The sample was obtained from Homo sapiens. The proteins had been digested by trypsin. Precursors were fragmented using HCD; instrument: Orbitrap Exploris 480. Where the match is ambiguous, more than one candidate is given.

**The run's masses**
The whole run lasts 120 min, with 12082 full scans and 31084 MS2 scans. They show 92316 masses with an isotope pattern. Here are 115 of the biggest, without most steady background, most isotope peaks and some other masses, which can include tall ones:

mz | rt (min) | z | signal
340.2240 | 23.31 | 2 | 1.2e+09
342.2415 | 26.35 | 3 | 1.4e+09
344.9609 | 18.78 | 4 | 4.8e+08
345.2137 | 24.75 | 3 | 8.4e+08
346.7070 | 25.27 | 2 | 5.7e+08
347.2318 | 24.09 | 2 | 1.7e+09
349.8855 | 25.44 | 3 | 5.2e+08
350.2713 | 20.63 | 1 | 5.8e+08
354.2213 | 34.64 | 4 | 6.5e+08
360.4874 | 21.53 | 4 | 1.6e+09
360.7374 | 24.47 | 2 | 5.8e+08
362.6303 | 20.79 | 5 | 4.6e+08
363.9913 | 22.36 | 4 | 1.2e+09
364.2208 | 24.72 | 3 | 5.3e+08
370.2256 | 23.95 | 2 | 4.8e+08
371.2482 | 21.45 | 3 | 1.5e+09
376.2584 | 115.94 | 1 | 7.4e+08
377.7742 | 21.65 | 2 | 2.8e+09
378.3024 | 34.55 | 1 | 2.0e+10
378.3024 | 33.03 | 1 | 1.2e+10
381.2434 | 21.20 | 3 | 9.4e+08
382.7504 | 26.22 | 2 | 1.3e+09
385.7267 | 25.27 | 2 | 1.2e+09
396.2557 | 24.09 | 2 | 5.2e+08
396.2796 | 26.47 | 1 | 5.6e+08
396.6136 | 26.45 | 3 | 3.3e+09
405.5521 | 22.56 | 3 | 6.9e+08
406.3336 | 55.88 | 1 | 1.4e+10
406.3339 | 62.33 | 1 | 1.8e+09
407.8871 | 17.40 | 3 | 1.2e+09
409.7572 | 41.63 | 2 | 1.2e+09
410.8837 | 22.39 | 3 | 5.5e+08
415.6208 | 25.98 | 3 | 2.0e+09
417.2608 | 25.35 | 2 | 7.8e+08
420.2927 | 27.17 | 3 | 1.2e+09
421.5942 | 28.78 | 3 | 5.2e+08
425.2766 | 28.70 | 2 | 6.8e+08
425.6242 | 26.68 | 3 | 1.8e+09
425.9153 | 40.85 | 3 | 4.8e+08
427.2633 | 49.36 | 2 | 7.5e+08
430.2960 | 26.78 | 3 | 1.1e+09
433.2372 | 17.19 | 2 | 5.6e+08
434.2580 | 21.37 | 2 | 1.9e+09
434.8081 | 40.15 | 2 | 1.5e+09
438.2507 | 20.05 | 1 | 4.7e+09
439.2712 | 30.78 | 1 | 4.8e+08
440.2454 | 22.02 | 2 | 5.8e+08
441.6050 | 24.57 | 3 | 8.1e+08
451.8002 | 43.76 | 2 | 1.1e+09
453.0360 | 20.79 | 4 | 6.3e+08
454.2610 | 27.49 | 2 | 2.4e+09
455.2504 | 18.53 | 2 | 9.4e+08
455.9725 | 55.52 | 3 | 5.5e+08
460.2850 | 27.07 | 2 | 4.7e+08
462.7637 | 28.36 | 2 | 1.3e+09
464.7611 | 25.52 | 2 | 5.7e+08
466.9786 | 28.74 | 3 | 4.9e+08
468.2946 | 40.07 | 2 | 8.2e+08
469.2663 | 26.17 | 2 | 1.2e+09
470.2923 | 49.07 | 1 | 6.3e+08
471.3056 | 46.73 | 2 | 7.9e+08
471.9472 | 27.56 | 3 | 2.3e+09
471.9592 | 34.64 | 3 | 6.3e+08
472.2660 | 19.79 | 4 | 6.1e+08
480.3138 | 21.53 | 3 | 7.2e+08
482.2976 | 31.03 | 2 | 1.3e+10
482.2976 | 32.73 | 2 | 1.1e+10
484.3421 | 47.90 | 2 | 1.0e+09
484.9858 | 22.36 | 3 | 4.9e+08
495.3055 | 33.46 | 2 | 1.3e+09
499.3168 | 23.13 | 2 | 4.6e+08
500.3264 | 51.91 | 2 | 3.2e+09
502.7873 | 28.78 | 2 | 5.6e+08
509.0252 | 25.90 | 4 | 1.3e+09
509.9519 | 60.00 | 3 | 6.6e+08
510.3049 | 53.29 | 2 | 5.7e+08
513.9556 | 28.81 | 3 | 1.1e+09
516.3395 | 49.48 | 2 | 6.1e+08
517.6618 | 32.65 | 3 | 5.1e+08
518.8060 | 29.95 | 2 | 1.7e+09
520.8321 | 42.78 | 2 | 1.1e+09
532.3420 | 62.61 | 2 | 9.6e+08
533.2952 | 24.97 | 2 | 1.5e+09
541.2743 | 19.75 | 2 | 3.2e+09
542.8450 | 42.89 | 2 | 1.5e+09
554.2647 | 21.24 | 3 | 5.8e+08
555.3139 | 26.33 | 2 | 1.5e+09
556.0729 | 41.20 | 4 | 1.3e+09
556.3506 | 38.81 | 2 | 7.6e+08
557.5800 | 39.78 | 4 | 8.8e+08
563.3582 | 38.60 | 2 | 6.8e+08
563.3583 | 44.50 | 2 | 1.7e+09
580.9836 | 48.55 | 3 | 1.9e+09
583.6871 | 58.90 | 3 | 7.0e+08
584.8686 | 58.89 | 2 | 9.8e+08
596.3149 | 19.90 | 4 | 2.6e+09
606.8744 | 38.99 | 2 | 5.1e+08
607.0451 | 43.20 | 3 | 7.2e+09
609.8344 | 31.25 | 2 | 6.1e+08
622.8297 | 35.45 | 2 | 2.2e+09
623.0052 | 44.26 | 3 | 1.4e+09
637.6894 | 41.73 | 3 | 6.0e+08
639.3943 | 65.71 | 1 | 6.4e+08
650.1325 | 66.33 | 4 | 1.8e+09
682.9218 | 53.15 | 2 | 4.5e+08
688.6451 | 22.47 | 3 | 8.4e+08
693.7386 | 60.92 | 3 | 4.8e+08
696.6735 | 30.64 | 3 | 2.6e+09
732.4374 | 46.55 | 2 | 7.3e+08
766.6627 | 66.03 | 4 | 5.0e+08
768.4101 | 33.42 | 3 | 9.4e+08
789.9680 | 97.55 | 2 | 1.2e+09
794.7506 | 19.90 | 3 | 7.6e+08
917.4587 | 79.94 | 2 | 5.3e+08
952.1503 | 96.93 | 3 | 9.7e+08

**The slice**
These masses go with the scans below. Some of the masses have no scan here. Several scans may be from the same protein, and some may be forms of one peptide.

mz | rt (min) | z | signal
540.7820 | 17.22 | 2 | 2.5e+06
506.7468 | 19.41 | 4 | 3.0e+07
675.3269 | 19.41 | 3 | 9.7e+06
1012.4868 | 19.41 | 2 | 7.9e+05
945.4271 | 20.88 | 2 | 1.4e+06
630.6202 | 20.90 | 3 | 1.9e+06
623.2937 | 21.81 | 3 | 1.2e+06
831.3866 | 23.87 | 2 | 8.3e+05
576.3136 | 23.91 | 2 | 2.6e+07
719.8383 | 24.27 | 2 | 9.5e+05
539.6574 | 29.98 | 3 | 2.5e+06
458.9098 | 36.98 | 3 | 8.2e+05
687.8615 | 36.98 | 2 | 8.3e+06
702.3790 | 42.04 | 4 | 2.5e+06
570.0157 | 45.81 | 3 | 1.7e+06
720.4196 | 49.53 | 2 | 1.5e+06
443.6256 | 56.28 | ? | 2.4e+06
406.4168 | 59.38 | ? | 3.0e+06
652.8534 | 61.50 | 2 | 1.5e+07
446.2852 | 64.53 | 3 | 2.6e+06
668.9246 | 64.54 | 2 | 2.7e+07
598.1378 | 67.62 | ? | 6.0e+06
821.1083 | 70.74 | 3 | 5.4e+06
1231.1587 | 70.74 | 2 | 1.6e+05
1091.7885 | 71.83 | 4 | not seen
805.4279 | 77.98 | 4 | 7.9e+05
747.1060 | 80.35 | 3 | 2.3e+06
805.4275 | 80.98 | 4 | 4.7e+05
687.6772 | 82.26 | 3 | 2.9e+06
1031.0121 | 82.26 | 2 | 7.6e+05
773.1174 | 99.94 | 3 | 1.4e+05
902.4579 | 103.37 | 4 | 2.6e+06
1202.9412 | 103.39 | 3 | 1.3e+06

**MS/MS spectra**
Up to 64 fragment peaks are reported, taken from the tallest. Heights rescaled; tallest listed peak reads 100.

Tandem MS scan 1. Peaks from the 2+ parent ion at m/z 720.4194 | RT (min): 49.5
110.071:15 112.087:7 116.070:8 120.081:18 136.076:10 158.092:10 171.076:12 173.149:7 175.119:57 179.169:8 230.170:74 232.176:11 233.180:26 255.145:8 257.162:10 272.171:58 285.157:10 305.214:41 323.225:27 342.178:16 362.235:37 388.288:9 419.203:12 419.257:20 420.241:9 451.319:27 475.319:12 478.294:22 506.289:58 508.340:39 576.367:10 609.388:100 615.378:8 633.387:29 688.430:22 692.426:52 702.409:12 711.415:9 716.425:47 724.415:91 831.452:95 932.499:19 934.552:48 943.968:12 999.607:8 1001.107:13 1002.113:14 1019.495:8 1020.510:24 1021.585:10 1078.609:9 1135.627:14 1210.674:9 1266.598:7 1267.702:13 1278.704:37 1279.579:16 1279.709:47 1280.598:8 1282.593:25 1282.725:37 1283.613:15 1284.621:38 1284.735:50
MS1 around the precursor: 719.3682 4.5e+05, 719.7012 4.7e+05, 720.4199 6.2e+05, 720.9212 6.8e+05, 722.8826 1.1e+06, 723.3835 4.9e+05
Peak assignments:
  451.319 y1 +K(tmtpro)
  508.340 y2 +G
  609.388 y3 +T
  724.415 y4 +N(deam)
  934.552 y6 +PL
  1021.585 y7 +S
  1078.609 y8 +G
  362.235 b1 +(tmtpro)-G
  419.257 b2 +G
  506.289 b3 +S
  716.425 b5 +PL
  831.452 b6 +N(deam)
  932.499 b7 +T
  478.294 a3
  688.430 a5
  711.415 precursor-H2O^2
  305.214 tag ion
Assignment: (tmtpro)-GGSPLN(deam)TGK(tmtpro), probability 99%
From: Collagen alpha-3(VI) chain (COL6A3, P12111)

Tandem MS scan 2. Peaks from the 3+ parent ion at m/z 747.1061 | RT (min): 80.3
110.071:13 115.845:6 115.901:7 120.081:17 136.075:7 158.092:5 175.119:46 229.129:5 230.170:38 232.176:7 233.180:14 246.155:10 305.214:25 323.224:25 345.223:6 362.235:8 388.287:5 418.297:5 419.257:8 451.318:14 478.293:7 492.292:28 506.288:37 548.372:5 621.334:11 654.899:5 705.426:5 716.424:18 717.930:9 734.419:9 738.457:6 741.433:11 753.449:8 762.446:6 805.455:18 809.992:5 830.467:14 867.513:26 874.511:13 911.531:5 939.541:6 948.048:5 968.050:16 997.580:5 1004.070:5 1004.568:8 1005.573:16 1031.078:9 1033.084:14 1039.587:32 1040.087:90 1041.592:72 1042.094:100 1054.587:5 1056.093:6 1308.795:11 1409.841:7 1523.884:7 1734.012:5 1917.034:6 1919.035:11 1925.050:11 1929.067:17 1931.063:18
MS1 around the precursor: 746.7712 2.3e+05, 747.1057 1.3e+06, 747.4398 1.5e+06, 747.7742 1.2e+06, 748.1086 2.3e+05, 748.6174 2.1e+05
Peak assignments: none made
Assignment: unknown

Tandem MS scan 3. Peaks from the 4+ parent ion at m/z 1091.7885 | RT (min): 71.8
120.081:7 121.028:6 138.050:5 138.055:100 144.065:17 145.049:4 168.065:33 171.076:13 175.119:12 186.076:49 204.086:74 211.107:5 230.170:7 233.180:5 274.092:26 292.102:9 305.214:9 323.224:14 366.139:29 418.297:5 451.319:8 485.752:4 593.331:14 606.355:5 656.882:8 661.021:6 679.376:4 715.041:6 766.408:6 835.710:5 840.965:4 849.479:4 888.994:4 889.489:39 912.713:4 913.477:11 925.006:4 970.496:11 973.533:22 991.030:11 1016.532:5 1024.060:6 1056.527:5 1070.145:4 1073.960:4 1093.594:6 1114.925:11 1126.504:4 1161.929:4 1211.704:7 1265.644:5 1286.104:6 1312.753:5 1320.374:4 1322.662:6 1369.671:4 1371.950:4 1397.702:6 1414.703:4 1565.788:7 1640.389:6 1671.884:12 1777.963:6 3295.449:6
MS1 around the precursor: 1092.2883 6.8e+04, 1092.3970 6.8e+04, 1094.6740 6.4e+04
Peak assignments:
  451.319 y1 +K(tmtpro)
  1211.704 y8
  606.355 y8^2
  1312.753 y9 +T
  656.882 y9^2
  840.965 y13^2
  1777.963 y14 +P
  889.489 y14^2
  593.331 y14^3
  925.006 y15^2 +A
  973.533 y16^2 +P
  1024.060 y17^2 +T
  418.297 b1 +(tmtpro)-I
  679.376 b3 +M(ox)N
  766.408 b4 +S
  913.477 b5 +F
  970.496 b6 +G
  1397.702 b11
  1565.788 b13 +PA
  849.479 b5-CH4SO
  138.055 HexNAc fragment
  144.065 HexNAc fragment
  168.065 HexNAc-2H2O
  186.076 HexNAc-H2O
  204.086 HexNAc
  274.092 NeuAc-H2O
  292.102 NeuAc
  366.139 HexHexNAc
  1114.925 Y0^3
  1671.884 Y0^2
  120.081 F immonium
  305.214 tag ion
Assignment: (tmtpro)-IM(ox)NSFGPSAATPAPPGVDTPPPSRPEK(tmtpro) with O-linked sugar of composition HexNAc2Hex2NeuAc1 (+1021.360 Da); the site is not settled, probability 90%
From: Collagen alpha-3(VI) chain (COL6A3, P12111)

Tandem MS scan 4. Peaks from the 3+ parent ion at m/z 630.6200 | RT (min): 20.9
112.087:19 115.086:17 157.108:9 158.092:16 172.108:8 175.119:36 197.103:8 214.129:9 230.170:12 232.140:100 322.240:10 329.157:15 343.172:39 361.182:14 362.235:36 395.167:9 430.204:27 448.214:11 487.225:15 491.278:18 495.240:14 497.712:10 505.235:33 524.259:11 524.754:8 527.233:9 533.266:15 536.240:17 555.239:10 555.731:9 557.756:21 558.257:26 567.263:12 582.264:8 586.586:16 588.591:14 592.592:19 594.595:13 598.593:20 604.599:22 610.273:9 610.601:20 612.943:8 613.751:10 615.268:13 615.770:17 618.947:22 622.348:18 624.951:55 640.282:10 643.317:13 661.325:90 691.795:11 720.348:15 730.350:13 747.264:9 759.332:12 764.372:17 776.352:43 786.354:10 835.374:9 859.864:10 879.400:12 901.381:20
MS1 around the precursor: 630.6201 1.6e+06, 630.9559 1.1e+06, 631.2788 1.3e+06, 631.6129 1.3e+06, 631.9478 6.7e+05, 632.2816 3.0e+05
Peak assignments:
  175.119 y1 +R
  232.140 y2 +G
  361.182 y3 +E
  448.214 y4 +S
  505.235 y5 +G
  661.325 y7 +GV
  776.352 y8 +D
  495.240 y10^2 +GR
  610.273 y12^2 +DD
  362.235 b1 +(tmtpro)-G
  786.354 b5
  901.381 b6 +D
  557.756 b8^2 +GR
  615.268 b9^2 +D
  157.108 y1-H2O
  158.092 y1-NH3
  214.129 y2-H2O
  343.172 y3-H2O
  430.204 y4-H2O
  487.225 y5-H2O
  643.317 y7-H2O
  759.332 y8-NH3
  624.951 precursor-NH3^3
  329.157 internal DGR
  112.087 R-NH3 immonium
  558.257 b8^2+i
  615.770 b9^2+i
Assignment: (tmtpro)-GETGDDGRDGVGSEGR plus a sodium ion in place of a proton (+21.982 Da), site not determined, probability 90%
From: Collagen alpha-3(VI) chain (COL6A3, P12111)

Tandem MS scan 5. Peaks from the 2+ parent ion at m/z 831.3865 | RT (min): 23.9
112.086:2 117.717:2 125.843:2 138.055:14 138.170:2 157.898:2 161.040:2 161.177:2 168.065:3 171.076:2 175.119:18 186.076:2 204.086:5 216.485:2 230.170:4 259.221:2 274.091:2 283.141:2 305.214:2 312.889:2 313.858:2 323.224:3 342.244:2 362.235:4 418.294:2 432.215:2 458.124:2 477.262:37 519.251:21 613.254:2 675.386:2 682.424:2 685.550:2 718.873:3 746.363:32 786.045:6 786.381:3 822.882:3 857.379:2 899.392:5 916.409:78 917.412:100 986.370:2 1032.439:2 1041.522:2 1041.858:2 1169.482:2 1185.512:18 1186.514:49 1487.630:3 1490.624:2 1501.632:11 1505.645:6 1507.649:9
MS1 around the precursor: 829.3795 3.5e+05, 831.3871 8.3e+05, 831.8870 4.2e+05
Peak assignments:
  175.119 y1 +R
  432.215 y3 +QE
  519.251 y4 +S
  916.409 y8
  1185.512 y11 +PGN(deam)
  362.235 b1 +(tmtpro)-G
  477.262 b2 +D
  746.363 b5 +PGN(deam)
  899.392 y8-NH3
  283.141 internal PGQ
  613.254 internal PGQDSQ
  112.086 R-NH3 immonium
  305.214 tag ion
Assignment: (tmtpro)-GDPGN(deam)PGQDSQER, probability 95%
From: Collagen alpha-3(VI) chain (COL6A3, P12111)

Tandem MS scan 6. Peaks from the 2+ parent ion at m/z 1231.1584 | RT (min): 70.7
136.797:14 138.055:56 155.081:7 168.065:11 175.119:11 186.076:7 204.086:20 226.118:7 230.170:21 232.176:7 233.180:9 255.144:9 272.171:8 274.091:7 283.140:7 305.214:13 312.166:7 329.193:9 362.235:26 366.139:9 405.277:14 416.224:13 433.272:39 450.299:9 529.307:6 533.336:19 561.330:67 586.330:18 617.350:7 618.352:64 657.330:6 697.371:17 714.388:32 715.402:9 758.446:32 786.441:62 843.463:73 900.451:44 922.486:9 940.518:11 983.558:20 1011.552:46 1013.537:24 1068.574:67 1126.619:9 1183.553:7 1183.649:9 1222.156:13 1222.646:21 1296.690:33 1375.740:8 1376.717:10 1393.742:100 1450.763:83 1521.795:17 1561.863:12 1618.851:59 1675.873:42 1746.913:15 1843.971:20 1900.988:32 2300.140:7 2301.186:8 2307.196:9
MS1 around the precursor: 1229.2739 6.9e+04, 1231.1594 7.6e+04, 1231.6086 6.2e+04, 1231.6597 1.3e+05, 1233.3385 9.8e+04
Peak assignments:
  175.119 y1 +R
  272.171 y2 +P
  329.193 y3 +G
  416.224 y4 +S
  529.307 y5 +I
  586.330 y6 +G
  714.388 y7 +Q
  900.451 y9 +GE
  1013.537 y10 +I
  1126.619 y11 +L
  1183.649 y12 +G
  1296.690 y13 +P(ox)
  1393.742 y14 +P
  697.371 y14^2
  1450.763 y15 +G
  1521.795 y16 +A
  1618.851 y17 +P
  1675.873 y18 +G
  1746.913 y19 +A
  1843.971 y20 +P
  922.486 y20^2
  1900.988 y21 +G
  362.235 b1 +(tmtpro)-G
  433.272 b2 +A
  561.330 b3 +Q
  618.352 b4 +G
  715.402 b5 +P
  786.441 b6 +A
  843.463 b7 +G
  940.518 b8 +P
  1011.552 b9 +A
  1068.574 b10 +G
  1561.863 b15
  255.144 y2-NH3
  312.166 y3-NH3
  1375.740 y14-H2O
  1376.717 y14-NH3
  405.277 a2
  533.336 a3
  758.446 a6
  983.558 a9
  1222.156 precursor-H2O^2
  1222.646 precursor-NH3^2
  155.081 internal GP
  226.118 internal GPA
  283.140 internal QGP
  305.214 tag ion
Assignment: (tmtpro)-GAQGPAGPAGPP(ox)GLIGEQGISGPR, probability 90%
From: Collagen alpha-3(VI) chain (COL6A3, P12111)

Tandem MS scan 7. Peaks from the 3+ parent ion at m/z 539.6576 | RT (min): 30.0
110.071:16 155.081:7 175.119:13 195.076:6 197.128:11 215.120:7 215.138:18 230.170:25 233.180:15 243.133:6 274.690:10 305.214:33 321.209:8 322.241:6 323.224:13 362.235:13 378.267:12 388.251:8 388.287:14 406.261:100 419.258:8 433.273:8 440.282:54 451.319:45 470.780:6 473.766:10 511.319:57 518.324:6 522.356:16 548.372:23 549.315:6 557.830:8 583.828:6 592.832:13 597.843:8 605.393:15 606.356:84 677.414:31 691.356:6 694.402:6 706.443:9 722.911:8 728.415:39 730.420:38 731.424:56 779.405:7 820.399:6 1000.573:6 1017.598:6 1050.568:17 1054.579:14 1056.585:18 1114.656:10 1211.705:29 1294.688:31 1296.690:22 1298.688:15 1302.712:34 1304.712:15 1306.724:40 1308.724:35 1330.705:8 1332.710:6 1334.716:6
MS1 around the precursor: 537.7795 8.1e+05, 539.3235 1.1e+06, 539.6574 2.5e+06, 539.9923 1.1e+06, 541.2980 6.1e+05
Peak assignments:
  451.319 y1 +K(tmtpro)
  677.414 y3 +PE
  1017.598 y6 +PSR
  1114.656 y7 +P
  557.830 y7^2
  1211.705 y8 +P
  606.356 y8^2
  406.261 b1 +(tmtpro)-T
  470.780 b6^2
  583.828 b8^2 +PE
  1000.573 y6-NH3
  549.315 y7-NH3^2
  597.843 y8-NH3^2
  378.267 a1
  305.214 tag ion
Assignment: (tmtpro)-TPPPSRPEK(tmtpro), probability 98%
From: Collagen alpha-3(VI) chain (COL6A3, P12111)

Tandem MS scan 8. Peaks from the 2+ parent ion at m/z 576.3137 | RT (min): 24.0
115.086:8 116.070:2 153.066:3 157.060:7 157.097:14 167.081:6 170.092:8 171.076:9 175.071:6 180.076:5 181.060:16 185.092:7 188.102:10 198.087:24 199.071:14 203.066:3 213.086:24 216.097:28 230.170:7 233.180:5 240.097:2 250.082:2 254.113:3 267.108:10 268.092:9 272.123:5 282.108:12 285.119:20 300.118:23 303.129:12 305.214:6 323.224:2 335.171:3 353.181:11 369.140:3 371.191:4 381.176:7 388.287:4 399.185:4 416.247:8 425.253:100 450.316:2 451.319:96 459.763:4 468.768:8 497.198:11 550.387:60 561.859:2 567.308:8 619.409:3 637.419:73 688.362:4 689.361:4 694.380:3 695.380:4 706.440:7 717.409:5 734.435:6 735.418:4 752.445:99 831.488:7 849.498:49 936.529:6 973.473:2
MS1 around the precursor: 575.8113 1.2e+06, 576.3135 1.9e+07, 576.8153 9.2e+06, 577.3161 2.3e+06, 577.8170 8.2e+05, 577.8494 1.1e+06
Peak assignments:
  451.319 y1 +K(tmtpro)
  550.387 y2 +V
  637.419 y3 +S
  752.445 y4 +D
  849.498 y5 +P
  425.253 y5^2
  936.529 y6 +S
  468.768 y6^2
  216.097 b2 +QS
  303.129 b3 +S
  619.409 y3-H2O
  734.435 y4-H2O
  735.418 y4-NH3
  831.488 y5-H2O
  416.247 y5-H2O^2
  459.763 y6-H2O^2
  198.087 b2-H2O
  199.071 b2-NH3
  285.119 b3-H2O
  497.198 b5-H2O
  188.102 a2
  567.308 precursor-H2O^2
  157.060 internal SS-H2O
  157.097 internal SP-CO
  167.081 internal SP-H2O
  175.071 internal SS
  185.092 internal SP
  203.066 internal DS
  213.086 internal PD
  254.113 internal SSP-H2O
  272.123 internal SSP
  282.108 internal SPD-H2O
  300.118 internal SPD
  399.185 internal PDSV
  305.214 tag ion
Assignment: QSSPDSVK(tmtpro), probability 99%
From: Collagen alpha-3(VI) chain (COL6A3, P12111)

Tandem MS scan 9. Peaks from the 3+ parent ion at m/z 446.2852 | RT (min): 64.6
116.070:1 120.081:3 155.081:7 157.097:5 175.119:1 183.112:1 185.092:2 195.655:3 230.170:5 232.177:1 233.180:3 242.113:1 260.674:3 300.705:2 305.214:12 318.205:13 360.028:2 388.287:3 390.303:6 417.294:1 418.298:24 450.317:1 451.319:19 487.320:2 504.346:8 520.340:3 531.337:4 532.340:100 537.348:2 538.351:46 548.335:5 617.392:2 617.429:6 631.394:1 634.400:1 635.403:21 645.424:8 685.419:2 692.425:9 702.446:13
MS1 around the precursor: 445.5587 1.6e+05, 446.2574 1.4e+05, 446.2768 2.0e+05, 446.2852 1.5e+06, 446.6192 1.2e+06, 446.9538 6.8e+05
Peak assignments:
  451.319 y1 +K(tmtpro)
  538.351 y2 +S
  635.403 y3 +P
  318.205 y3^2
  692.425 y4 +G
  418.298 b1 +(tmtpro)-L
  532.340 b2 +N
  645.424 b3 +I
  702.446 b4 +G
  520.340 y2-H2O
  260.674 y2-H2O^2
  617.392 y3-H2O
  685.419 b4-NH3
  390.303 a1
  504.346 a2
  617.429 a3
  155.081 internal GP
  157.097 internal PS-CO
  185.092 internal PS
  242.113 internal GPS
  305.214 tag ion
Assignment: (tmtpro)-LNIGPSK(tmtpro), probability 99%
From: Collagen alpha-3(VI) chain (COL6A3, P12111)

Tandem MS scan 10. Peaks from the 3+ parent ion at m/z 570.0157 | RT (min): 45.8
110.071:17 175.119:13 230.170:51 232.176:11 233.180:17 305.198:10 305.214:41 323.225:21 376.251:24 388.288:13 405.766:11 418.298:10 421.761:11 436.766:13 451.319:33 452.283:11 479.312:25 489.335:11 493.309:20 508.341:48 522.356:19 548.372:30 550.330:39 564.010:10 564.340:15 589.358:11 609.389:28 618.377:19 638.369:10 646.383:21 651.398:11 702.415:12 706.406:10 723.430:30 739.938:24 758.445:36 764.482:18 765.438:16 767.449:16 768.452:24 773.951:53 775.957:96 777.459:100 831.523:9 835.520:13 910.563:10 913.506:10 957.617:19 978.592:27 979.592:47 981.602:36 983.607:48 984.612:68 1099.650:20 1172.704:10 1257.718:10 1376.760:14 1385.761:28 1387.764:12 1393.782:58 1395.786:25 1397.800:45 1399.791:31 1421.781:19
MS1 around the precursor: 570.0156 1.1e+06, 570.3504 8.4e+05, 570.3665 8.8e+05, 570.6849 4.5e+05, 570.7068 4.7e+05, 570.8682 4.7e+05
Compared with scan 1, this peptide measures about 268.20 Da heavier. The peaks in common include scan 1's y1, y2 and y3. Moved by the same mass: that scan's b6 to 1099.650 (b8 here).
Peak assignments:
  451.319 y1 +K(tmtpro)
  508.341 y2 +G
  609.389 y3 +T
  305.198 y3^2
  723.430 y4 +N
  418.298 b1 +(tmtpro)-L
  436.766 b6^2
  493.309 b7^2 +L
  1099.650 b8 +N
  550.330 b8^2
  1257.718 b10 +TG
  706.406 y4-NH3
  758.445 b5-NH3
  564.010 precursor-H2O^3
  564.340 precursor-NH3^3
  305.214 tag ion
Assignment: (tmtpro)-LRGGSPLNTGK(tmtpro), probability 99%
From: Collagen alpha-3(VI) chain (COL6A3, P12111)

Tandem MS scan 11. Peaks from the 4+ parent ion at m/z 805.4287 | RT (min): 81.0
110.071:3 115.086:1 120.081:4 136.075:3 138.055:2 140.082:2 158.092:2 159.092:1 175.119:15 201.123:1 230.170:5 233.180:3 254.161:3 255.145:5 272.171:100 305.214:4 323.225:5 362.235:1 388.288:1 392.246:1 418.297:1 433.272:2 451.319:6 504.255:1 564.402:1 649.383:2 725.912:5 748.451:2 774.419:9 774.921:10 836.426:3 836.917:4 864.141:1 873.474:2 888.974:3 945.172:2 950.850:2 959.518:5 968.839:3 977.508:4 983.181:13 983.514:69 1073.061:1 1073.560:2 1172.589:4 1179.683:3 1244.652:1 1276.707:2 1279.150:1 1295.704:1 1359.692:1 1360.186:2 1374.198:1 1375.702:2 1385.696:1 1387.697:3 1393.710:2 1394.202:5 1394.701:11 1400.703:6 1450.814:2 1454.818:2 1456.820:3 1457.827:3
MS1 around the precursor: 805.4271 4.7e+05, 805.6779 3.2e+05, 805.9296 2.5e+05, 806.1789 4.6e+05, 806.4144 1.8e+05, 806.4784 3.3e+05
Peak assignments:
  175.119 y1 +R
  272.171 y2 +P
  392.246 b1 +(tmtpro)-S
  649.383 b4 +SGI
  748.451 b5 +V
  1276.707 b11
  774.419 b13^2 +RN(deam)
  983.181 b25^3
  158.092 y1-NH3
  254.161 y2-H2O
  255.145 y2-NH3
  1073.061 b18-NH3^2
  201.123 internal SL
  305.214 tag ion
  774.921 b13^2+i
  1073.560 b18-NH3^2+i
Assignment: (tmtpro)-SSGIVSLGVGDRN(deam)IDRTELQTITNDPR, probability 80%; anything else, probability 20%
From: Collagen alpha-3(VI) chain (COL6A3, P12111), if the peptide is right

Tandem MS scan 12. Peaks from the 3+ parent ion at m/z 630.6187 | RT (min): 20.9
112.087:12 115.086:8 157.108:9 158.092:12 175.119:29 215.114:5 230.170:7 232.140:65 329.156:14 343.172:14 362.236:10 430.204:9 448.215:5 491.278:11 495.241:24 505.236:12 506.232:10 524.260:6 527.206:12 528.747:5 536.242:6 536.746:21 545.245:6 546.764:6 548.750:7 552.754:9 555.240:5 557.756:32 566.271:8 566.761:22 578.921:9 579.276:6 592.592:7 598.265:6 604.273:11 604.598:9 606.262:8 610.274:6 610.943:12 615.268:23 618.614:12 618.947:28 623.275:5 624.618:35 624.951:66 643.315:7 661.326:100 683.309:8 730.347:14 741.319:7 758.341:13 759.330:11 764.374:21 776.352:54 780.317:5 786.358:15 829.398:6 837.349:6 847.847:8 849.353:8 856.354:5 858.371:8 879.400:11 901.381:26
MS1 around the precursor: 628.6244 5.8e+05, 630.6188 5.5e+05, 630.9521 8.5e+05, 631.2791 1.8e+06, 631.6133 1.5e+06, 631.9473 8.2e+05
The same precursor as scan 4 and at about the same time. The peaks in common include that scan's b9^2, y1, y2, y4, y5, y7, y8 and y10^2.
Peak assignments:
  175.119 y1 +R
  232.140 y2 +G
  448.215 y4 +SE
  505.236 y5 +G
  661.326 y7 +GV
  776.352 y8 +D
  495.241 y10^2 +GR
  552.754 y11^2 +D
  362.236 b1 +(tmtpro)-G
  786.358 b5
  901.381 b6 +D
  557.756 b8^2 +GR
  615.268 b9^2 +D
  858.371 b15^2
  157.108 y1-H2O
  158.092 y1-NH3
  215.114 y2-NH3
  343.172 y3-H2O
  430.204 y4-H2O
  643.315 y7-H2O
  758.341 y8-H2O
  759.330 y8-NH3
  548.750 b8-H2O^2
  606.262 b9-H2O^2
  624.618 precursor-H2O^3
  624.951 precursor-NH3^3
  329.156 internal DGR
  112.087 R-NH3 immonium
Assignment: (tmtpro)-GETGDDGRDGVGSEGR and a sodium ion in place of a proton (+21.982 Da), position not fixed by the fragments, probability 90%
From: Collagen alpha-3(VI) chain (COL6A3, P12111)

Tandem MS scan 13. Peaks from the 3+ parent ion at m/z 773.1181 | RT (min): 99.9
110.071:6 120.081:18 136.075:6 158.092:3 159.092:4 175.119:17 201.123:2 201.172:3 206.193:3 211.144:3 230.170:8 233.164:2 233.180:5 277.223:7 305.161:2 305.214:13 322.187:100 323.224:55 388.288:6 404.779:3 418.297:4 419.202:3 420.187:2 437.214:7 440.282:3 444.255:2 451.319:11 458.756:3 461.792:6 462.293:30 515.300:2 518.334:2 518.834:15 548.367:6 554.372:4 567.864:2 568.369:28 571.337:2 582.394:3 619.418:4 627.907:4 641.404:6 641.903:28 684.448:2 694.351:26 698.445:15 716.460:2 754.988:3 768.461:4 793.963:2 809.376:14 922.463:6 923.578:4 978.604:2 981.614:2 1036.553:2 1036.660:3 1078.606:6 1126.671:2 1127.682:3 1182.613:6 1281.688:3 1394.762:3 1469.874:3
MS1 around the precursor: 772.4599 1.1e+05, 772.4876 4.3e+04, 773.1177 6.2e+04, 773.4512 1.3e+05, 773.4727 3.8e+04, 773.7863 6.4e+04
Peak assignments:
  175.119 y1 +R
  322.187 y2 +F
  437.214 y3 +N(deam)
  694.351 y6 +GSI
  809.376 y7 +D
  922.463 y8 +L
  1182.613 y10 +FL
  1281.688 y11 +V
  1394.762 y12 +I
  404.779 b2^2 +(tmtpro)-K(tmtpro)A
  923.578 b3 +D
  462.293 b3^2
  1036.660 b4 +I
  518.834 b4^2
  568.369 b5^2 +V
  641.903 b6^2 +F
  698.445 b7^2 +L
  754.988 b8^2 +L
  158.092 y1-NH3
  305.161 y2-NH3
  419.202 y3-H2O
  420.187 y3-NH3
  201.123 internal SI
  120.081 F immonium
  305.214 tag ion
Assignment: (tmtpro)-K(tmtpro)ADIVFLLDGSIN(deam)FR, probability 99%
From: Collagen alpha-3(VI) chain (COL6A3, P12111)

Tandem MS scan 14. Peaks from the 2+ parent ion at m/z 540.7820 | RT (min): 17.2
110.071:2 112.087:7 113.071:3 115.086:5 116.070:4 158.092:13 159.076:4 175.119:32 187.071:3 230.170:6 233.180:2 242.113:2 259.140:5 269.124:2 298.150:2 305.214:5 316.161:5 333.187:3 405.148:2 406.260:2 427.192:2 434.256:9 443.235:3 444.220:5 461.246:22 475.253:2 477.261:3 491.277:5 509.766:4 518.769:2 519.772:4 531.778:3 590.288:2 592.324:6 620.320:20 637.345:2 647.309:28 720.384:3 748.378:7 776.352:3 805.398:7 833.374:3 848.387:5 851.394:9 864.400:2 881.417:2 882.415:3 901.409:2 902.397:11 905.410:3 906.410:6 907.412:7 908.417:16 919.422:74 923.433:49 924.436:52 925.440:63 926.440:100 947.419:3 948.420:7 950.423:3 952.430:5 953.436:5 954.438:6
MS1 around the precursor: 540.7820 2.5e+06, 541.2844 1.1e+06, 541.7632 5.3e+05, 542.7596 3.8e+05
Peak assignments:
  175.119 y1 +R
  333.187 y3 +GT
  461.246 y4 +Q
  590.288 y5 +E
  647.309 y6 +G
  434.256 b1 +(tmtpro)-E
  491.277 b2 +G
  620.320 b3 +E
  748.378 b4 +Q
  805.398 b5 +G
  158.092 y1-NH3
  259.140 y2-NH3
  316.161 y3-NH3
  443.235 y4-H2O
  444.220 y4-NH3
  406.260 a1
  592.324 a3
  720.384 a4
  531.778 precursor-H2O^2
  112.087 R-NH3 immonium
  305.214 tag ion
Assignment: (tmtpro)-EGEQGTR, probability 99%
From: Collagen alpha-3(VI) chain (COL6A3, P12111)

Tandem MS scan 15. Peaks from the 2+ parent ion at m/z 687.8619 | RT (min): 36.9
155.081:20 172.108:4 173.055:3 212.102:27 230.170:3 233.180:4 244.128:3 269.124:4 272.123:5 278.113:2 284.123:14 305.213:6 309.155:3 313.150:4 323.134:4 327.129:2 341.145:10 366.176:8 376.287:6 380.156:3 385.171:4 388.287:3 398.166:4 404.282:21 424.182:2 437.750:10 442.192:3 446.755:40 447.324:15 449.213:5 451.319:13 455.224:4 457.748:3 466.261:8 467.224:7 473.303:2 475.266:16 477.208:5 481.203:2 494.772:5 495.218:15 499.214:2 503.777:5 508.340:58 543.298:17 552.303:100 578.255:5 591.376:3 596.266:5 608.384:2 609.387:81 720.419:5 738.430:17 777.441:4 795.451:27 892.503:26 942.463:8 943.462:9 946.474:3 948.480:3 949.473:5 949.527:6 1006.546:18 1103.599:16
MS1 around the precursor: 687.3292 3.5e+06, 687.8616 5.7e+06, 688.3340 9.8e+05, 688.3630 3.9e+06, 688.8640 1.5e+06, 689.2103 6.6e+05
Peak assignments:
  451.319 y1 +K(tmtpro)
  508.340 y2 +G
  609.387 y3 +T
  738.430 y4 +E
  795.451 y5 +G
  892.503 y6 +P
  446.755 y6^2
  949.527 y7 +G
  475.266 y7^2
  1006.546 y8 +G
  503.777 y8^2
  1103.599 y9 +P
  552.303 y9^2
  173.055 b2 +DG
  272.123 b3 +V
  591.376 y3-H2O
  720.419 y4-H2O
  777.441 y5-H2O
  437.750 y6-H2O^2
  466.261 y7-H2O^2
  494.772 y8-H2O^2
  543.298 y9-H2O^2
  244.128 a3
  155.081 internal PG
  212.102 internal PGG
  269.124 internal GGPG
  284.123 internal PGE
  309.155 internal PGGP
  341.145 internal GPGE
  366.176 internal PGGPG
  385.171 internal PGET
  442.192 internal PGETG
  495.218 internal PGGPGE
  305.213 tag ion
Assignment: DGVPGGPGETGK(tmtpro), probability 99%
From: Collagen alpha-3(VI) chain (COL6A3, P12111)

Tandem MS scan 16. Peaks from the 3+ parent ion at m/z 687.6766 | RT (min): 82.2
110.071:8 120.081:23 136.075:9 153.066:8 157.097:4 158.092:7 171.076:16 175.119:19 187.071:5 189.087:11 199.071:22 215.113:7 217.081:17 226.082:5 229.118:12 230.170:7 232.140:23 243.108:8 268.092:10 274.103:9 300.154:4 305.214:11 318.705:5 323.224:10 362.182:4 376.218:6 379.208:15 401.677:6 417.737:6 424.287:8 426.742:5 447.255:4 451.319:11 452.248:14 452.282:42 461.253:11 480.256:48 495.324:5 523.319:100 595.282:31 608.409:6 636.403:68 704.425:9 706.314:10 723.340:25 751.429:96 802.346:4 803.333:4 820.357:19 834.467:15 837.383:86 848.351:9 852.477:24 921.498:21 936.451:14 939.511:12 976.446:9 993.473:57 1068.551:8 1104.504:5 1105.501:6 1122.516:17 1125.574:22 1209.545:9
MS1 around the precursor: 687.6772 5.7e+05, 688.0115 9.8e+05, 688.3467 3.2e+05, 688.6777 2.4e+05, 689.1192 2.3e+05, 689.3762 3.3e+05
Peak assignments:
  175.119 y1 +R
  232.140 y2 +G
  379.208 y3 +F
  480.256 y4 +T
  595.282 y5 +D
  723.340 y6 +Q
  837.383 y7 +N
  936.451 y8 +V
  993.473 y9 +G
  1122.516 y10 +E
  1209.545 y11 +S
  452.282 b1 +(tmtpro)-F
  523.319 b2 +A
  636.403 b3 +L
  751.429 b4 +D
  852.477 b5 +T
  939.511 b6 +S
  1068.551 b7 +E
  1125.574 b8 +G
  158.092 y1-NH3
  215.113 y2-NH3
  362.182 y3-NH3
  706.314 y6-NH3
  820.357 y7-NH3
  976.446 y9-NH3
  1104.504 y10-H2O
  834.467 b5-H2O
  921.498 b6-H2O
  424.287 a1
  495.324 a2
  608.409 a3
  157.097 internal GV
  171.076 internal TS-H2O
  187.071 internal EG
  189.087 internal TS
  199.071 internal DT-H2O
  217.081 internal DT
  229.118 internal LD
  243.108 internal NQ
  274.103 internal SEG
  300.154 internal ALD
  120.081 F immonium
  305.214 tag ion
  1105.501 y10-H2O+i
Assignment: (tmtpro)-FALDTSEGVNQDTFGR, probability 99%
From: Collagen alpha-3(VI) chain (COL6A3, P12111)

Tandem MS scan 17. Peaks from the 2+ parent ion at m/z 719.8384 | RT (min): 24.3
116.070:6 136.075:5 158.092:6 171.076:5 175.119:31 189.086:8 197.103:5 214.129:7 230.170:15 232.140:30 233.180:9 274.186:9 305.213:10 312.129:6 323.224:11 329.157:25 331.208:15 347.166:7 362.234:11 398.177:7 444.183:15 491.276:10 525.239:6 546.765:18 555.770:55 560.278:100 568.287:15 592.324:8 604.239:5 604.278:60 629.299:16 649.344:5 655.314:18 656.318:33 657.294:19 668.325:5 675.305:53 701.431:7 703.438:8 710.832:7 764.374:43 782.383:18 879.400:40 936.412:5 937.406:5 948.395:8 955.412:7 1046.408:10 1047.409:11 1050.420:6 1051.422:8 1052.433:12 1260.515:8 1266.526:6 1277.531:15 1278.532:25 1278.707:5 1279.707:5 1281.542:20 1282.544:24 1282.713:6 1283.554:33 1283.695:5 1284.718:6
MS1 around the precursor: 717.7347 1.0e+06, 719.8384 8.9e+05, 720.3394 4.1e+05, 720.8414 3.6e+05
Peak assignments:
  560.278 y6
  675.305 y7 +D
  948.395 y10 +TGD
  362.234 b1 +(tmtpro)-G
  491.276 b2 +E
  592.324 b3 +T
  649.344 b4 +G
  764.374 b5 +D
  879.400 b6 +D
  936.412 b7 +G
  546.765 b8^2 +R
  604.278 b9^2 +D
  657.294 y7-H2O
  710.832 precursor-H2O^2
  214.129 internal GR
  329.157 internal DGR
  444.183 internal DDGR
  305.213 tag ion
Assignment: (tmtpro)-GETGDDGRDGVG, probability 99%
From: Collagen alpha-3(VI) chain (COL6A3, P12111)

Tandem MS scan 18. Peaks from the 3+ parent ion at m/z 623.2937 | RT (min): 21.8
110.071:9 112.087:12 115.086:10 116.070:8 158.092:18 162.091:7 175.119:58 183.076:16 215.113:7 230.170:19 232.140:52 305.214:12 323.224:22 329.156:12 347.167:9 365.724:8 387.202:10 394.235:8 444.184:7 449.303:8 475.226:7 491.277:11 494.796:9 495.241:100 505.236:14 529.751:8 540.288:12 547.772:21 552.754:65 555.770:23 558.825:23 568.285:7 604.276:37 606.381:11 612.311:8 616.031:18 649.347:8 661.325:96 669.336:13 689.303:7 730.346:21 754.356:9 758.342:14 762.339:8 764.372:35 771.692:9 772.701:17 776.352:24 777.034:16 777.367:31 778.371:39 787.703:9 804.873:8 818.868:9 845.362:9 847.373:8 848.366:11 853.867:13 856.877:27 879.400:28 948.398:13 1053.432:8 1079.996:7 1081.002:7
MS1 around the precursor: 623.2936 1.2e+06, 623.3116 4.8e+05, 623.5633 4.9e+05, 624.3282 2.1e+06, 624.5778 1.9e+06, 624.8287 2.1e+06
Compared with scan 12, the neutral mass is about 21.97 Da lighter. Recurring here: that scan's y1, y2, y5, y7, y8, y10^2 and y11^2. Moved by the same mass, divided by the ion's charge: scan 12's b5 to 764.372, b6 to 879.400, b9^2 to 604.276.
Peak assignments:
  175.119 y1 +R
  232.140 y2 +G
  505.236 y5 +GSE
  661.325 y7 +GV
  776.352 y8 +D
  495.241 y10^2 +GR
  552.754 y11^2 +D
  689.303 y14^2 +TGD
  491.277 b2 +(tmtpro)-GE
  649.347 b4 +TG
  764.372 b5 +D
  879.400 b6 +D
  604.276 b9^2 +GRD
  754.356 b13^2
  818.868 b14^2 +E
  158.092 y1-NH3
  215.113 y2-NH3
  758.342 y8-H2O
  329.156 internal DGR
  444.184 internal DDGR
  112.087 R-NH3 immonium
  305.214 tag ion
Assignment: (tmtpro)-GETGDDGRDGVGSEGR, probability 99%
From: Collagen alpha-3(VI) chain (COL6A3, P12111)

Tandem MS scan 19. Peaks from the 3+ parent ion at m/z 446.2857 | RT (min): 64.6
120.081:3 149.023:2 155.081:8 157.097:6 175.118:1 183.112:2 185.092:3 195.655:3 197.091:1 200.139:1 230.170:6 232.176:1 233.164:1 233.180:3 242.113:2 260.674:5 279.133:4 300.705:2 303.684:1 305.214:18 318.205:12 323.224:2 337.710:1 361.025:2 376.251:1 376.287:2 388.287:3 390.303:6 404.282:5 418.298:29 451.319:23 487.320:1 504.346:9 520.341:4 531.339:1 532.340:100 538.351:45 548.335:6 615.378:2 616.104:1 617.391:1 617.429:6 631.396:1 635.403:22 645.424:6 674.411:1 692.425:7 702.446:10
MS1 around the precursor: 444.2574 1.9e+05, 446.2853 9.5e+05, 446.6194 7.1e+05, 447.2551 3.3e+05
The same precursor as scan 9 and at about the same time. The peaks in common include scan 9's b2, b3, b4, y1, y2, y3, y3^2 and y4.
Peak assignments:
  451.319 y1 +K(tmtpro)
  538.351 y2 +S
  635.403 y3 +P
  318.205 y3^2
  692.425 y4 +G
  418.298 b1 +(tmtpro)-L
  532.340 b2 +N
  645.424 b3 +I
  702.446 b4 +G
  520.341 y2-H2O
  260.674 y2-H2O^2
  617.391 y3-H2O
  674.411 y4-H2O
  337.710 y4-H2O^2
  390.303 a1
  504.346 a2
  617.429 a3
  155.081 internal GP
  157.097 internal PS-CO
  185.092 internal PS
  242.113 internal GPS
  305.214 tag ion
Assignment: (tmtpro)-LNIGPSK(tmtpro), probability 98%
From: Collagen alpha-3(VI) chain (COL6A3, P12111)

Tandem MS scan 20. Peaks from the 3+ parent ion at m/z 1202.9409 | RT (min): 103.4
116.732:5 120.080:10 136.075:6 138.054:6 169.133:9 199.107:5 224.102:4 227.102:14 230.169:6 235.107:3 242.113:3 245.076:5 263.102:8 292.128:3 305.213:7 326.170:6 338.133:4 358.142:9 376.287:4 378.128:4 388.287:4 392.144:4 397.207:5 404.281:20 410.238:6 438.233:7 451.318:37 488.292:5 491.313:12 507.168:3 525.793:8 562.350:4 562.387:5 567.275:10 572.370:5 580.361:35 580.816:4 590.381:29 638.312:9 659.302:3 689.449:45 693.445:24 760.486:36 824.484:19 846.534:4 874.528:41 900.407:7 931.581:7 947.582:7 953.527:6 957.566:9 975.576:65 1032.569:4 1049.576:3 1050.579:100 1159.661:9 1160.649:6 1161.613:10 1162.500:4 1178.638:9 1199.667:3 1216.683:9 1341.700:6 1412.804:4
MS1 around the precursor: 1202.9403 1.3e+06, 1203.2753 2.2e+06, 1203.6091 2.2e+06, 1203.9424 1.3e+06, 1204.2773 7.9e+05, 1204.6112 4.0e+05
Peak assignments:
  451.318 y1 +K(tmtpro)
  580.361 y2 +E
  693.445 y3 +L
  824.484 y4 +M
  953.527 y5 +E
  1050.579 y6 +P
  525.793 y6^2
  1178.638 y7 +Q
  1341.700 y8 +Y
  404.281 b1 +(tmtpro)-V
  491.313 b2 +S
  590.381 b3 +V
  689.449 b4 +V
  760.486 b5 +A
  874.528 b6 +N
  975.576 b7 +T
  1159.661 b9 +PS
  1216.683 b10 +G
  1412.804 b12 +PV
  562.350 y2-H2O
  1032.569 y6-H2O
  1161.613 y7-NH3
  580.816 y7-H2O^2
  572.370 b3-H2O
  957.566 b7-H2O
  376.287 a1
  562.387 a3
  846.534 a6
  947.582 a7
  199.107 internal TP
  224.102 internal PSG-H2O
  227.102 internal PE
  235.107 internal FD-CO
  242.113 internal PSG
  245.076 internal DE
  263.102 internal FD
  292.128 internal YQ
  326.170 internal PVE
  358.142 internal PEM
  378.128 internal DFD
  392.144 internal FDE
  397.207 internal PVEA
  438.233 internal PSGPV
  507.168 internal DFDE
  567.275 internal PSGPVE
  659.302 internal PVEAFD
  120.080 F immonium
  136.075 Y immonium
  305.213 tag ion
Assignment: (tmtpro)-VSVVANTPSGPVEAFDFDEYQPEMLEK(tmtpro), probability 99%
From: Collagen alpha-3(VI) chain (COL6A3, P12111)

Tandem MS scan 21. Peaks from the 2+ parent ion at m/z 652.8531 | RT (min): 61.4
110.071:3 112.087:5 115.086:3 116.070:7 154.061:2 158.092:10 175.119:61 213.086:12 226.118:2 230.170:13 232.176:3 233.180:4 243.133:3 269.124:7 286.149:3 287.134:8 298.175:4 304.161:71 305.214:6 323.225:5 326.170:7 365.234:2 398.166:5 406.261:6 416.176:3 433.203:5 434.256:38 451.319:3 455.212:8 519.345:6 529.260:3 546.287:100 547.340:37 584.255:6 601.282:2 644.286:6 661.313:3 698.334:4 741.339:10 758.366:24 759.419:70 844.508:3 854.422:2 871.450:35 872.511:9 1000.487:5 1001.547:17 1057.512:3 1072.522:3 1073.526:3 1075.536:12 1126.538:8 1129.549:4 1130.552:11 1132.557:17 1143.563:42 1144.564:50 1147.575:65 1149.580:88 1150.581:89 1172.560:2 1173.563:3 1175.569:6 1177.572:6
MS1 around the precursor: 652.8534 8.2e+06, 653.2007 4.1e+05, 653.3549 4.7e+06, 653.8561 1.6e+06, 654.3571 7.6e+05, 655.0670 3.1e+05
Peak assignments:
  175.119 y1 +R
  304.161 y2 +E
  433.203 y3 +E
  546.287 y4 +I
  661.313 y5 +N(deam)
  758.366 y6 +P
  871.450 y7 +L
  434.256 b1 +(tmtpro)-E
  547.340 b2 +L
  759.419 b4 +PN(deam)
  872.511 b5 +I
  1001.547 b6 +E
  158.092 y1-NH3
  286.149 y2-H2O
  287.134 y2-NH3
  416.176 y3-NH3
  529.260 y4-NH3
  644.286 y5-NH3
  741.339 y6-NH3
  854.422 y7-NH3
  406.261 a1
  519.345 a2
  844.508 a5
  213.086 internal PN(deam)
  243.133 internal IE
  326.170 internal LPN(deam)
  455.212 internal PN(deam)IE
  584.255 internal PN(deam)IEE
  112.087 R-NH3 immonium
  305.214 tag ion
Assignment: (tmtpro)-ELPN(deam)IEER, probability 99%
From: Collagen alpha-3(VI) chain (COL6A3, P12111)

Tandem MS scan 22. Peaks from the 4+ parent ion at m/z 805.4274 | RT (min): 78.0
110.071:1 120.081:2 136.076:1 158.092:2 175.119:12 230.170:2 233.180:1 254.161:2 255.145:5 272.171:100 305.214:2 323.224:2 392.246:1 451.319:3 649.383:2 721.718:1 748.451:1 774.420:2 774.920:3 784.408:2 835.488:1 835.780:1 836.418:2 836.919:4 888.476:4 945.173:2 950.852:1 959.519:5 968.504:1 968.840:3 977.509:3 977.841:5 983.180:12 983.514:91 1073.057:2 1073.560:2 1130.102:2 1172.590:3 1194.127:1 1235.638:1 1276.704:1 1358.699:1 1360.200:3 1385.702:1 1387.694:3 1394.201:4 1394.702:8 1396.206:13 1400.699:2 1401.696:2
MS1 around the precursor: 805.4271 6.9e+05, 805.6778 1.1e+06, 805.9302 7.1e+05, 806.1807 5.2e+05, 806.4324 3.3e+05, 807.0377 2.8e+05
Peak assignments:
  175.119 y1 +R
  272.171 y2 +P
  392.246 b1 +(tmtpro)-S
  649.383 b4 +SGI
  748.451 b5 +V
  835.488 b6 +S
  1276.704 b11
  774.420 b13^2 +RN(deam)
  888.476 b15^2 +ID
  983.180 b25^3
  158.092 y1-NH3
  254.161 y2-H2O
  255.145 y2-NH3
  1073.057 b18-NH3^2
  1073.560 precursor^3
  305.214 tag ion
  774.920 b13^2+i
Assignment: (tmtpro)-SSGIVSLGVGDRN(deam)IDRTELQTITNDPR, probability 85%; anything else, probability 15%
From: Collagen alpha-3(VI) chain (COL6A3, P12111)

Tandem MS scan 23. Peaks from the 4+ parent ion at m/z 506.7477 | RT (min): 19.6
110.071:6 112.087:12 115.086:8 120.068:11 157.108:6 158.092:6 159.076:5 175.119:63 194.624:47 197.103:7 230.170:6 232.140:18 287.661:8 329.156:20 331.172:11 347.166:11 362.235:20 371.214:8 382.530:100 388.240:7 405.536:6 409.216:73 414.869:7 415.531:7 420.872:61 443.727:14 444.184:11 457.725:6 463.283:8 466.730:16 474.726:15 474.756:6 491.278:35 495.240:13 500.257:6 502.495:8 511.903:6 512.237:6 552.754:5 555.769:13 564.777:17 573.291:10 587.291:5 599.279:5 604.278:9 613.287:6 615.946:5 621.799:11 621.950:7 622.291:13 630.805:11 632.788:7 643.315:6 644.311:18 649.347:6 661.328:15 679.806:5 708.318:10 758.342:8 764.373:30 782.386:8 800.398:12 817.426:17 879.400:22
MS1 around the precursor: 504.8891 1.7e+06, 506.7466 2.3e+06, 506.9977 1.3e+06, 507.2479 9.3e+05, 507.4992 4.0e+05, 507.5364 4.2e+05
Compared with scan 18, this peptide measures about 156.10 Da heavier. Recurring here: that scan's b2, b4, b5, b6, b9^2 and y1. Shifted by that mass, divided by the ion's charge: that scan's y2 to 388.240 (y3 here), y7 to 817.426 (y8 here), y10^2 to 573.291 (y11^2 here), y11^2 to 630.805 (y12^2 here).
Peak assignments:
  175.119 y1 +R
  388.240 y3 +GR
  194.624 y3^2
  331.172 y6^2 +GSE
  817.426 y8 +GV
  409.216 y8^2
  466.730 y9^2 +D
  573.291 y11^2 +GR
  382.530 y11^3
  630.805 y12^2 +D
  420.872 y12^3
  511.903 y15^3 +TGD
  362.235 b1 +(tmtpro)-G
  491.278 b2 +E
  649.347 b4 +TG
  764.373 b5 +D
  879.400 b6 +D
  604.278 b9^2 +GRD
  632.788 b10^2 +G
  157.108 y1-H2O
  158.092 y1-NH3
  371.214 y3-NH3
  500.257 y4-NH3
  587.291 y5-NH3
  644.311 y6-NH3
  800.398 y8-NH3
  457.725 y9-H2O^2
  564.777 y11-NH3^2
  621.799 y12-H2O^2
  622.291 y12-NH3^2
  679.806 y13-NH3^2
  708.318 y14-NH3^2
  758.342 y15-H2O^2
  463.283 a2
  502.495 precursor-NH3^4
  159.076 internal TG
  329.156 internal DGR
  444.184 internal DDGR
  112.087 R-NH3 immonium
  512.237 y15^3+i
Assignment: (tmtpro)-GETGDDGRDGVGSEGRR, probability 99%
From: Collagen alpha-3(VI) chain (COL6A3, P12111)

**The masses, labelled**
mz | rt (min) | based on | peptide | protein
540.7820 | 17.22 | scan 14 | (tmtpro)-EGEQGTR | COL6A3
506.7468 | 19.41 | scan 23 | (tmtpro)-GETGDDGRDGVGSEGRR | COL6A3
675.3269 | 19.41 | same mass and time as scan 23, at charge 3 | (tmtpro)-GETGDDGRDGVGSEGRR | COL6A3
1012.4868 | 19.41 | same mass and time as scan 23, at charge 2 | (tmtpro)-GETGDDGRDGVGSEGRR | COL6A3
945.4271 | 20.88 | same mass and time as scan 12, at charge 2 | (tmtpro)-GETGDDGRDGVGSEGR, carrying a sodium ion in place of a proton (+21.982 Da) at an undetermined site | COL6A3
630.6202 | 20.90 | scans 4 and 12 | (tmtpro)-GETGDDGRDGVGSEGR + a sodium ion in place of a proton (+21.982 Da) (site open) | COL6A3
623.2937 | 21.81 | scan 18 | (tmtpro)-GETGDDGRDGVGSEGR | COL6A3
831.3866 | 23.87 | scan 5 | (tmtpro)-GDPGN(deam)PGQDSQER | COL6A3
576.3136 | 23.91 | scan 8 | QSSPDSVK(tmtpro) | COL6A3
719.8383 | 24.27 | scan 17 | (tmtpro)-GETGDDGRDGVG | COL6A3
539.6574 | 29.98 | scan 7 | (tmtpro)-TPPPSRPEK(tmtpro) | COL6A3
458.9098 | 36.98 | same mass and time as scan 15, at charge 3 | DGVPGGPGETGK(tmtpro) | COL6A3
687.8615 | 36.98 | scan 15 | DGVPGGPGETGK(tmtpro) | COL6A3
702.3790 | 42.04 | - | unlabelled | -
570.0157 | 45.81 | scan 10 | (tmtpro)-LRGGSPLNTGK(tmtpro) | COL6A3
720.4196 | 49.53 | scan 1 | (tmtpro)-GGSPLN(deam)TGK(tmtpro) | COL6A3
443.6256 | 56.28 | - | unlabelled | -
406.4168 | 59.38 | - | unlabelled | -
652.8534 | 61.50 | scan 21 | (tmtpro)-ELPN(deam)IEER | COL6A3
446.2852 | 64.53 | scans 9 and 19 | (tmtpro)-LNIGPSK(tmtpro) | COL6A3
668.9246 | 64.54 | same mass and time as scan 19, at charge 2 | (tmtpro)-LNIGPSK(tmtpro) | COL6A3
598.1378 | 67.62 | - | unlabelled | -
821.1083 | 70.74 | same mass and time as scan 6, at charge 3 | (tmtpro)-GAQGPAGPAGPP(ox)GLIGEQGISGPR | COL6A3
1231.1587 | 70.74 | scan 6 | (tmtpro)-GAQGPAGPAGPP(ox)GLIGEQGISGPR | COL6A3
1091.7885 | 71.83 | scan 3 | (tmtpro)-IM(ox)NSFGPSAATPAPPGVDTPPPSRPEK(tmtpro) plus O-linked sugar of composition HexNAc2Hex2NeuAc1 (+1021.360 Da), site not determined | COL6A3
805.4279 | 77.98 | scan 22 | (tmtpro)-SSGIVSLGVGDRN(deam)IDRTELQTITNDPR | COL6A3
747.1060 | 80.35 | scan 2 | unlabelled | -
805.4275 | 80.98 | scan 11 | (tmtpro)-SSGIVSLGVGDRN(deam)IDRTELQTITNDPR (uncertain) | COL6A3, if the peptide is right
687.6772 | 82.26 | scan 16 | (tmtpro)-FALDTSEGVNQDTFGR | COL6A3
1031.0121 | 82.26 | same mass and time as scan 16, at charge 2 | (tmtpro)-FALDTSEGVNQDTFGR | COL6A3
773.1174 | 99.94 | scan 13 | (tmtpro)-K(tmtpro)ADIVFLLDGSIN(deam)FR | COL6A3
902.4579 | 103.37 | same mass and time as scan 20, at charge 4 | (tmtpro)-VSVVANTPSGPVEAFDFDEYQPEMLEK(tmtpro) | COL6A3
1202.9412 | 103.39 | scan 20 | (tmtpro)-VSVVANTPSGPVEAFDFDEYQPEMLEK(tmtpro) | COL6A3

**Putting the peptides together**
- Scans 1, 3, 4, 5, 6, 7, 8, 9, 10, 12, 13, 14, 15, 16, 17, 18, 19, 20, 21, 22 and 23: 18 peptides of Collagen alpha-3(VI) chain (COL6A3, P12111). These scans cover residues 1466-1472, 1508-1518, 1565-1591, 1601-1635, 1637-1651, 1887-1913, 1939-1946, 2155-2167, 2185-2196, 2221-2251, 2291-2307 and 2405-2420 of its 3177 residues. Scan 11 may belong here too.